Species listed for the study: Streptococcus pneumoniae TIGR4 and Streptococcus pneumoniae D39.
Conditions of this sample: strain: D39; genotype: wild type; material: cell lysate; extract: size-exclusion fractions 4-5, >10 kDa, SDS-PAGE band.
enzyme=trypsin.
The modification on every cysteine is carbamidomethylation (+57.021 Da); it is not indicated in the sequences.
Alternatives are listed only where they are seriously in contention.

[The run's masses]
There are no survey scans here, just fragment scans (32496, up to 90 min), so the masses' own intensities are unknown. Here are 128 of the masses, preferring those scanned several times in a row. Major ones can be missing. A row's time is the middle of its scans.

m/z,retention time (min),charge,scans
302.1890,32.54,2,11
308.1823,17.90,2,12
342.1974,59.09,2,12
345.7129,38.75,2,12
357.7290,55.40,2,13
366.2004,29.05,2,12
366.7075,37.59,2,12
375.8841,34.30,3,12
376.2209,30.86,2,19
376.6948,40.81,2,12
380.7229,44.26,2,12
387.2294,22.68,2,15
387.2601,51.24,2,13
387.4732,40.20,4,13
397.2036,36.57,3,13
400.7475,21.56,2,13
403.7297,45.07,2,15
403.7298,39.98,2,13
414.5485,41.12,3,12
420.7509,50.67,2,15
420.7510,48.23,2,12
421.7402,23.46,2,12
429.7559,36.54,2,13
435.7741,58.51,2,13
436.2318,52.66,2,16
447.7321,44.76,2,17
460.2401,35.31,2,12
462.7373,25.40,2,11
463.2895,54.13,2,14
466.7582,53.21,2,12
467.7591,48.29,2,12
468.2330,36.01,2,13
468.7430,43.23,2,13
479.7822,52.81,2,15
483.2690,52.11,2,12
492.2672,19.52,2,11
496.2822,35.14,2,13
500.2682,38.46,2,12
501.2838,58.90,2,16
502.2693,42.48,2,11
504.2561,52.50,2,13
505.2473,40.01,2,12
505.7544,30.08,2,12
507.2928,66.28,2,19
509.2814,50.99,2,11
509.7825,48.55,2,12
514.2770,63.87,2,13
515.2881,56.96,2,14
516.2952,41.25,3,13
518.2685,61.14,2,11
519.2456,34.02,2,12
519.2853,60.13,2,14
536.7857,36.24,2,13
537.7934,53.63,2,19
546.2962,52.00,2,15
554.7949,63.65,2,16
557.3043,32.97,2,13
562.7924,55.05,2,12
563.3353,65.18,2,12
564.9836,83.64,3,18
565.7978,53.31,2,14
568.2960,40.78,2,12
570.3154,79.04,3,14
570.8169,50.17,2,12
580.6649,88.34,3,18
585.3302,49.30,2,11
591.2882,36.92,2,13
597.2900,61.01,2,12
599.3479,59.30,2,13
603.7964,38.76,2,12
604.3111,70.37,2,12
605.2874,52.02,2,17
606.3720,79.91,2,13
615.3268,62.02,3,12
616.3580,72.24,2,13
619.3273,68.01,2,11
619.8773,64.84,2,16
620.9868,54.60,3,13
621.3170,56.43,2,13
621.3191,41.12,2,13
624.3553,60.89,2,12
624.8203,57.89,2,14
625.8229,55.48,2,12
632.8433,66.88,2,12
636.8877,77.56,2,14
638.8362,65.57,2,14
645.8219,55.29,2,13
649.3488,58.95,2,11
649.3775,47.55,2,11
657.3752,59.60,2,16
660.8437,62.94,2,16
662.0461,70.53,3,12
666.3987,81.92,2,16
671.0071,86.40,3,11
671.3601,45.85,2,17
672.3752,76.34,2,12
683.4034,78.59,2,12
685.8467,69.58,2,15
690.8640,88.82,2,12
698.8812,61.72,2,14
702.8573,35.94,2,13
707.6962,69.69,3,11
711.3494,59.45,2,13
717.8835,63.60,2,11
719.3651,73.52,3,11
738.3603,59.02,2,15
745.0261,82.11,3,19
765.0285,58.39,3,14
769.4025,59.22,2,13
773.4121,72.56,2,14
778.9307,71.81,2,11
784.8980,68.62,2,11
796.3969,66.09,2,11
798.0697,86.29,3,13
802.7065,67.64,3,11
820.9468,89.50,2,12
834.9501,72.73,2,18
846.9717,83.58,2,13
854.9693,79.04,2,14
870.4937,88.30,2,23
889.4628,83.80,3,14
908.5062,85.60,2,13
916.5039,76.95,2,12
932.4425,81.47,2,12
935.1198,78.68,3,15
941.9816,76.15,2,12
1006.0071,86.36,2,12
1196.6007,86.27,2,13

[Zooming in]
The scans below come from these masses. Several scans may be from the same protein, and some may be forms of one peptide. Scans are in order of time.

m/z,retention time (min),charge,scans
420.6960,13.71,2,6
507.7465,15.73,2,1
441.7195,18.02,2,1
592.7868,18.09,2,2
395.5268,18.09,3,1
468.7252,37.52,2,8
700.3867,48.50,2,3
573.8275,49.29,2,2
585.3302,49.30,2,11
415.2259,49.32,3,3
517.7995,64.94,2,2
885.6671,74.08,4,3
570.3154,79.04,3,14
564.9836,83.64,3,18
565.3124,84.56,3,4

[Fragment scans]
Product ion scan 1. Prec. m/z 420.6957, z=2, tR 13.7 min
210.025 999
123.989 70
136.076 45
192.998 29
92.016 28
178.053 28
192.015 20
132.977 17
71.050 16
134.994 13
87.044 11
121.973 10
What each peak is:
136.076	Y immonium
First choice: YDTTQGR (60%); alternatively something else (40%)
From: Glyceraldehyde-3-phosphate dehydrogenase (gap, A0A0H2ZNS0), if the peptide is right

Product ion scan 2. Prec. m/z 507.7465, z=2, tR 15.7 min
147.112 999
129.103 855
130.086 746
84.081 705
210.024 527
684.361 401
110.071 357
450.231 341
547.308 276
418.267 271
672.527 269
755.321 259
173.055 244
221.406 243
What each peak is:
147.112	y1 +K
418.267	y4 +TGL
547.308	y5 +E
684.361	y6 +H
450.231	y9²⁺ +GGT
173.055	b2 +DG
129.103	y1-H2O
130.086	y1-NH3
84.081	K-NH3 immonium
110.071	H immonium
First choice: DGGTHETGLK (99%)
From: DNA topoisomerase 4 subunit B (parE, Q59961)

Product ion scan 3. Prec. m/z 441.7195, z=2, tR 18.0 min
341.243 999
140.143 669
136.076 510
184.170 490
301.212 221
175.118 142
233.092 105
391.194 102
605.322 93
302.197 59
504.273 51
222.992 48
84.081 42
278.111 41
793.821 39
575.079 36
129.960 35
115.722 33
What each peak is:
175.118	y1 +R
391.194	y3 +SE
504.273	y4 +I
605.322	y5 +T
278.111	b2 +YN
136.076	Y immonium
First choice: YNTISER (98%)
From: DNA topoisomerase 4 subunit B (parE, Q59961)

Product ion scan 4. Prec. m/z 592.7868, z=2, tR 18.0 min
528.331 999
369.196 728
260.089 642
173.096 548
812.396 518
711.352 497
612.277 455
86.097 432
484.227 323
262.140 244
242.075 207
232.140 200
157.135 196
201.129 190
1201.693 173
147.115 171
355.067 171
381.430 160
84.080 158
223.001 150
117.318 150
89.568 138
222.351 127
What each peak is:
232.140	y2 +GR
369.196	y3 +H
484.227	y4 +D
612.277	y5 +Q
711.352	y6 +V
812.396	y7 +T
260.089	b3 +DGS
242.075	b3-H2O
86.097	L/I immonium
First choice: DGSLTVQDHGR (99%)
From: DNA topoisomerase 4 subunit B (parE, Q59961)

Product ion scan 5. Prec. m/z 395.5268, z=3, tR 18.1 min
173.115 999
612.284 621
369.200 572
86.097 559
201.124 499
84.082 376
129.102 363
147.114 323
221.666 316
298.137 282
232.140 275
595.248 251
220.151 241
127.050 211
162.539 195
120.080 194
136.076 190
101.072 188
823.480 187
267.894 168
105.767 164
Same neutral mass as scan 4, in a different charge state and at about the same time. Recurring here: scan 4's y2, y3 and y5.
What each peak is:
232.140	y2 +GR
369.200	y3 +H
612.284	y5 +QD
595.248	y5-NH3
298.137	y5-NH3²⁺
86.097	L/I immonium
101.072	Q immonium
First choice: DGSLTVQDHGR (90%)
From: DNA topoisomerase 4 subunit B (parE, Q59961)

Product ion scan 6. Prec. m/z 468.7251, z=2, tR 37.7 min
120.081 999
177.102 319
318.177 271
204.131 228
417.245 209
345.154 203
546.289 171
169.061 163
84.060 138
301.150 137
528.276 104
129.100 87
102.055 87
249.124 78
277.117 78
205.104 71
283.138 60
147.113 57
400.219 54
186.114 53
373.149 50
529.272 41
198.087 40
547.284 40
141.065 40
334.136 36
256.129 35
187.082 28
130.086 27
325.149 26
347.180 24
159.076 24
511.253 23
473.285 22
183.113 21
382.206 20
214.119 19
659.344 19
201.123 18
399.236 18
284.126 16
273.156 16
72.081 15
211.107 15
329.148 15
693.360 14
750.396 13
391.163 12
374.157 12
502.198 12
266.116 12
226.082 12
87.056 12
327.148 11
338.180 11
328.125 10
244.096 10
What each peak is:
147.113	y1 +K
204.131	y2 +G
318.177	y3 +N
417.245	y4 +V
546.289	y5 +E
693.360	y6 +F
347.180	y6²⁺
244.096	b3 +EGG
391.163	b4 +F
130.086	y1-NH3
301.150	y3-NH3
399.236	y4-H2O
400.219	y4-NH3
528.276	y5-H2O
529.272	y5-NH3
338.180	y6-H2O²⁺
169.061	b2-H2O
226.082	b3-H2O
373.149	b4-H2O
502.198	b5-H2O
102.055	a1
159.076	a2
214.119	internal VN
249.124	internal FE-CO
277.117	internal FE
72.081	V immonium
87.056	N immonium
120.081	F immonium
First choice: EGGFEVNGK (99%)
From: Glyceraldehyde-3-phosphate dehydrogenase (gap, A0A0H2ZNS0)

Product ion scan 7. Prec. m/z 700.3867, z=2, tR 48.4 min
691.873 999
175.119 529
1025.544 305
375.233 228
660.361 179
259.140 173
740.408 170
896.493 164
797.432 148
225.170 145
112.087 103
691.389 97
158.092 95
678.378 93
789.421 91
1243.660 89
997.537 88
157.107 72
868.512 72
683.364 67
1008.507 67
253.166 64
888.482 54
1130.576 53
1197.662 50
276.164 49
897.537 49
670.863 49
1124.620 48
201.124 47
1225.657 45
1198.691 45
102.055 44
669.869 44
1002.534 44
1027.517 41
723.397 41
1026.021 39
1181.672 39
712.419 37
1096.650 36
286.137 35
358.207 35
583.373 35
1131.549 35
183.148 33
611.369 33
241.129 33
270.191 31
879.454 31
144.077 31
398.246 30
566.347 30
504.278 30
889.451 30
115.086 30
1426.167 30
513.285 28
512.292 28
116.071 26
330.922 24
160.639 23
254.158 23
What each peak is:
175.119	y1 +R
276.164	y2 +T
375.233	y3 +V
504.278	y4 +E
660.361	y6 +GV
789.421	y7 +E
888.482	y8 +V
1002.534	y9 +N
1130.576	y10 +Q
1243.660	y11 +I
270.191	b2 +RI
398.246	b3 +Q
512.292	b4 +N
611.369	b5 +V
740.408	b6 +E
797.432	b7 +G
896.493	b8 +V
1025.544	b9 +E
1124.620	b10 +V
1225.657	b11 +T
157.107	y1-H2O
158.092	y1-NH3
259.140	y2-NH3
358.207	y3-NH3
253.166	b2-NH3
879.454	b8-NH3
1008.507	b9-NH3
997.537	a9
1197.662	a11
691.389	parent-H2O²⁺
691.873	parent-NH3²⁺
201.124	internal VT
102.055	E immonium
112.087	R-NH3 immonium
First choice: RIQNVEGVEVTR (99%)
From: Glyceraldehyde-3-phosphate dehydrogenase (gap, A0A0H2ZNS0)

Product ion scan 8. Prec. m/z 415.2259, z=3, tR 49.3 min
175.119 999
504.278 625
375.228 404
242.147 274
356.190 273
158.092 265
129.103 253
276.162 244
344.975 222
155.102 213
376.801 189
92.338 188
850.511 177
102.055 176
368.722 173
Against scan 7, this peptide measures about 156.10 Da lighter. Shared peaks include scan 7's y1, y2, y3 and y4. Shifted by that mass: that scan's b3 to 242.147 (b2 here), b4 to 356.190 (b3 here).
What each peak is:
175.119	y1 +R
276.162	y2 +T
375.228	y3 +V
504.278	y4 +E
242.147	b2 +IQ
356.190	b3 +N
158.092	y1-NH3
102.055	E immonium
First choice: IQNVEGVEVTR (99%)
From: Glyceraldehyde-3-phosphate dehydrogenase (gap, A0A0H2ZNS0)

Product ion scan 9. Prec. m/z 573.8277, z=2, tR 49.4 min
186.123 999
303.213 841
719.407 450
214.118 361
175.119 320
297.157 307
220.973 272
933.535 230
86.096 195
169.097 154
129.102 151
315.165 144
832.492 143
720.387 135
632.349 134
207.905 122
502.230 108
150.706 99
What each peak is:
175.119	y1 +R
303.213	y2 +K
719.407	y6
832.492	y7 +L
933.535	y8 +T
214.118	b2 +NV
315.165	b3 +T
297.157	b3-H2O
186.123	a2
86.096	L/I immonium
First choice: NVTLSLTDKR (99%)
From: DNA topoisomerase 4 subunit B (parE, Q59961)

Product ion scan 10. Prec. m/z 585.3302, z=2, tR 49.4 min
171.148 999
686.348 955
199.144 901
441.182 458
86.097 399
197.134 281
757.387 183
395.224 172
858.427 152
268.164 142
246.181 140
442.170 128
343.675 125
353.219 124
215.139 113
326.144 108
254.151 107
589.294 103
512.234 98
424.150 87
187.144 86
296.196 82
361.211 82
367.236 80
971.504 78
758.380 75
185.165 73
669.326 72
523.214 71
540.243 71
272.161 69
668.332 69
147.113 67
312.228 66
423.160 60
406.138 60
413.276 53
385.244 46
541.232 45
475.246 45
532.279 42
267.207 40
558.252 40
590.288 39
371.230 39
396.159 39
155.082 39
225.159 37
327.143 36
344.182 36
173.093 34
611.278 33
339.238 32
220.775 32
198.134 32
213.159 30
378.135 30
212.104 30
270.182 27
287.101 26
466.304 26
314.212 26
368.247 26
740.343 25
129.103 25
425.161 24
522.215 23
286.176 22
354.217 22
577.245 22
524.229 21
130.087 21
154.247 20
What each peak is:
147.113	y1 +K
246.181	y2 +V
361.211	y3 +D
475.246	y4 +N
532.279	y5 +G
589.294	y6 +G
686.348	y7 +P
343.675	y7²⁺
757.387	y8 +A
858.427	y9 +T
971.504	y10 +I
199.144	b2 +VV
312.228	b3 +I
413.276	b4 +T
129.103	y1-H2O
130.087	y1-NH3
344.182	y3-NH3
668.332	y7-H2O
669.326	y7-NH3
466.304	b5-H2O
171.148	a2
155.082	internal PG
173.093	internal TA
185.165	internal VI-CO
187.144	internal IT-CO
212.104	internal PGG
213.159	internal VI
215.139	internal IT
268.164	internal ITA-H2O
286.176	internal ITA
287.101	internal GND
326.144	internal PGGN
385.244	internal VITA
540.243	internal PGGNDV
86.097	L/I immonium
First choice: VVITAPGGNDVK (99%)
From: Glyceraldehyde-3-phosphate dehydrogenase (gap, A0A0H2ZNS0)

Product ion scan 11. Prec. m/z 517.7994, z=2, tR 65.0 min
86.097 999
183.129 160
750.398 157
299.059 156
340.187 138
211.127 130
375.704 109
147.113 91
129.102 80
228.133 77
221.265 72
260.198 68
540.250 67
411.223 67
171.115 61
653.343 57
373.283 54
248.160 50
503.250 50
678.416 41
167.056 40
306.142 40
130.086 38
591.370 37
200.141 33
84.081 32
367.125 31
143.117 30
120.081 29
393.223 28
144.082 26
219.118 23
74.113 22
What each peak is:
147.113	y1 +K
260.198	y2 +L
373.283	y3 +L
678.416	y6 +SAF
228.133	b2 +LN
129.102	y1-H2O
130.086	y1-NH3
200.141	a2
306.142	internal SAF
84.081	K-NH3 immonium
86.097	L/I immonium
120.081	F immonium
First choice: LNESAFLLK (85%); alternatively something else (15%)
From: DNA topoisomerase 4 subunit B (parE, Q59961)

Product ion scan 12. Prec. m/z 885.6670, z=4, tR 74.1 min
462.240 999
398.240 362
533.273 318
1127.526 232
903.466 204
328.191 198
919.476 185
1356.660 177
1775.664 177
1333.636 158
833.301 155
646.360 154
What each peak is:
462.240	y4
533.273	y5 +A
646.360	y6 +L
1127.526	b10
398.240	y4-CH4SO
First choice: TVVFNTNHDVLDGTETVISGASCTTNCLAPM[Oxidation]AK (60%); alternatively something else (40%)
From: Glyceraldehyde-3-phosphate dehydrogenase (gap, A0A0H2ZNS0), if the peptide is right

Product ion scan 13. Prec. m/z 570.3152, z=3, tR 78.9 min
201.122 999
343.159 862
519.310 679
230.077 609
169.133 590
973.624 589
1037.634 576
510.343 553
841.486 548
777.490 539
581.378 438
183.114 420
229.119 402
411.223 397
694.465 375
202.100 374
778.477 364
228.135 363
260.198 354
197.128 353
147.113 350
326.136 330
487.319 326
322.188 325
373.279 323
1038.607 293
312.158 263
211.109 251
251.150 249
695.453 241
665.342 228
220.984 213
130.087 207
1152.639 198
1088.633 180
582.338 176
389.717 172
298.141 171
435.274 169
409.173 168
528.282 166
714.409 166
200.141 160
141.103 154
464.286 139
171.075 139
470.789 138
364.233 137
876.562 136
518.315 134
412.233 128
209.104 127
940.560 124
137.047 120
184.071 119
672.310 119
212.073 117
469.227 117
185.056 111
What each peak is:
147.113	y1 +K
260.198	y2 +L
373.279	y3 +L
510.343	y4 +H
581.378	y5 +A
694.465	y6 +L
841.486	y7 +M[Oxidation]
940.560	y8 +V
470.789	y8²⁺
1037.634	y9 +P
519.310	y9²⁺
1152.639	y10 +D
228.135	b2 +IN
343.159	b3 +D
672.310	b6 +LTD
130.087	y1-NH3
876.562	y8-CH4SO
973.624	y9-CH4SO
211.109	b2-NH3
326.136	b3-NH3
200.141	a2
312.158	internal DPV
322.188	internal LAH
364.233	internal HLL
435.274	internal LAHL
528.282	internal PVM[Oxidation]LA
665.342	internal PVM[Oxidation]LAH
First choice: INDLTDPVM[Oxidation]LAHLLK (99%)
From: Glyceraldehyde-3-phosphate dehydrogenase (gap, A0A0H2ZNS0)

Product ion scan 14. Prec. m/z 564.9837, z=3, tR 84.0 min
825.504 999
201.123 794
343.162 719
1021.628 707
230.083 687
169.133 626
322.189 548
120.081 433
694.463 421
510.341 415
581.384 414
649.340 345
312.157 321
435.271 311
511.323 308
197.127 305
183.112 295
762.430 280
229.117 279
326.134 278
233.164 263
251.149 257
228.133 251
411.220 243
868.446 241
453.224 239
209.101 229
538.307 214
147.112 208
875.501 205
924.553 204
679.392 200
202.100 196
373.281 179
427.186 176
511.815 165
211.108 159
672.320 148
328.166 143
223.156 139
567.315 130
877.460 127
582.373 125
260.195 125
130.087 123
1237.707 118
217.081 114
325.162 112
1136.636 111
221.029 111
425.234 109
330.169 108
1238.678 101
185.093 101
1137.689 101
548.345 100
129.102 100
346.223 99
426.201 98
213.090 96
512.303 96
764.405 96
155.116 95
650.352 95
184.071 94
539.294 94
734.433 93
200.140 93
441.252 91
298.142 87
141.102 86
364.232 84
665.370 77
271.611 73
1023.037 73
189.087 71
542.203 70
Relative to scan 13, this peptide measures about 15.99 Da lighter. Shared peaks include scan 13's b3, b6, y1, y2, y3, y4, y5 and y6. Moved by the same mass, divided by the ion's charge: that scan's y7 to 825.504, y8 to 924.553, y9 to 1021.628, y9²⁺ to 511.323, y10 to 1136.636.
What each peak is:
147.112	y1 +K
260.195	y2 +L
373.281	y3 +L
510.341	y4 +H
581.384	y5 +A
694.463	y6 +L
825.504	y7 +M
924.553	y8 +V
1021.628	y9 +P
511.323	y9²⁺
1136.636	y10 +D
1237.707	y11 +T
228.133	b2 +IN
343.162	b3 +D
672.320	b6 +LTD
868.446	b8 +PV
129.102	y1-H2O
130.087	y1-NH3
211.108	b2-NH3
326.134	b3-NH3
200.140	a2
312.157	internal DPV
322.189	internal LAH
330.169	internal DLT
435.271	internal LAHL
441.252	internal PVML
First choice: INDLTDPVMLAHLLK (99%)
From: Glyceraldehyde-3-phosphate dehydrogenase (gap, A0A0H2ZNS0)

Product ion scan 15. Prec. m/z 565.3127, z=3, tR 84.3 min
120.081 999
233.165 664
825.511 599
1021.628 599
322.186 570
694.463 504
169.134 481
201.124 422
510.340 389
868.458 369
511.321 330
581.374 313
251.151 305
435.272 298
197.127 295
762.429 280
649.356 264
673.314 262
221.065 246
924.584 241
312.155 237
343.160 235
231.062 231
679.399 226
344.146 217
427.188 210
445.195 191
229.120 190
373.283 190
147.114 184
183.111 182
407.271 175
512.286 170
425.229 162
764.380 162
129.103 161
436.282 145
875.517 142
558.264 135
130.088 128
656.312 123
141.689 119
Compared with scan 14, this peptide measures about 0.99 Da heavier. Shared peaks include scan 14's y1, y3, y4, y5, y6, y7, y9 and y9²⁺. Shifted by that mass: that scan's b2 to 229.120, b3 to 344.146, b6 to 673.314.
What each peak is:
147.114	y1 +K
373.283	y3 +LL
510.340	y4 +H
581.374	y5 +A
694.463	y6 +L
825.511	y7 +M
924.584	y8 +V
1021.628	y9 +P
511.321	y9²⁺
229.120	b2 +IN[Deamidated]
344.146	b3 +D
673.314	b6 +LTD
129.103	y1-H2O
130.088	y1-NH3
201.124	a2
312.155	internal DPV
435.272	internal LAHL
445.195	internal N[Deamidated]DLT
649.356	internal PVMLAH
First choice: IN[Deamidated]DLTDPVMLAHLLK (95%)
From: Glyceraldehyde-3-phosphate dehydrogenase (gap, A0A0H2ZNS0)

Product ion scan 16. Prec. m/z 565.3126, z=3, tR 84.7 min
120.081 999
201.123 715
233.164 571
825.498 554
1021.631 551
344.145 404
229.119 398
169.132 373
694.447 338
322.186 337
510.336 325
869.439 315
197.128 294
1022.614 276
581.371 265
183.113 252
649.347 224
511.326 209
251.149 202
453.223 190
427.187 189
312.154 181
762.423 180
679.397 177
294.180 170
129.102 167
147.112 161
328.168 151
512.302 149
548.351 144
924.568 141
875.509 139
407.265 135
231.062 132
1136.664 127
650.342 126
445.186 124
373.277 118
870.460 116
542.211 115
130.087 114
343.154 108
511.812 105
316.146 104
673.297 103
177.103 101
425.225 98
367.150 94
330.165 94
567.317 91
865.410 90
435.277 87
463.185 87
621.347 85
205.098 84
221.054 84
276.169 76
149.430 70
Same precursor as scan 15 and at about the same time. Recurring here: scan 15's b3, y1, y3, y4, y5, y7, y8 and y9.
What each peak is:
147.112	y1 +K
373.277	y3 +LL
510.336	y4 +H
581.371	y5 +A
825.498	y7 +ML
924.568	y8 +V
1021.631	y9 +P
1136.664	y10 +D
229.119	b2 +IN[Deamidated]
344.145	b3 +D
673.297	b6 +LTD
869.439	b8 +PV
129.102	y1-H2O
130.087	y1-NH3
201.123	a2
316.146	a3
312.154	internal DPV
322.186	internal LAH
328.168	internal PVM
330.165	internal DLT
453.223	internal MLAH
649.347	internal PVMLAH
First choice: IN[Deamidated]DLTDPVMLAHLLK (95%)
From: Glyceraldehyde-3-phosphate dehydrogenase (gap, A0A0H2ZNS0)

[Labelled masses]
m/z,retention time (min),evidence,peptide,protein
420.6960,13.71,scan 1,YDTTQGR (uncertain),"gap, if the peptide is right"
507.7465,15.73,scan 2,DGGTHETGLK,parE
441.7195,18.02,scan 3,YNTISER,parE
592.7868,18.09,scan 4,DGSLTVQDHGR,parE
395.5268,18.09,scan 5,DGSLTVQDHGR,parE
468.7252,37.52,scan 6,EGGFEVNGK,gap
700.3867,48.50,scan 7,RIQNVEGVEVTR,gap
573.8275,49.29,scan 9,NVTLSLTDKR,parE
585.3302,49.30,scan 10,VVITAPGGNDVK,gap
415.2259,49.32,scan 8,IQNVEGVEVTR,gap
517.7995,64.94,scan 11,LNESAFLLK,parE
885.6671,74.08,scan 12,TVVFNTNHDVLDGTETVISGASCTTNCLAPM[Oxidation]AK (uncertain),"gap, if the peptide is right"
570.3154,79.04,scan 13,INDLTDPVM[Oxidation]LAHLLK,gap
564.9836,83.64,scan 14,INDLTDPVMLAHLLK,gap
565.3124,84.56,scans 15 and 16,IN[Deamidated]DLTDPVMLAHLLK,gap

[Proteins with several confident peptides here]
- Scans 2, 3, 4, 5, 9 and 11: 5 peptides of DNA topoisomerase 4 subunit B (parE, Q59961). These scans cover residues 71-81, 190-215 and 282-291 of its 647 residues.
- Scans 6, 7, 8, 10, 13, 14, 15 and 16: 5 peptides of Glyceraldehyde-3-phosphate dehydrogenase (gap, A0A0H2ZNS0). These scans cover residues 20-46, 62-70 and 117-128 of its 335 residues. Scans 1 and 12 may belong here too.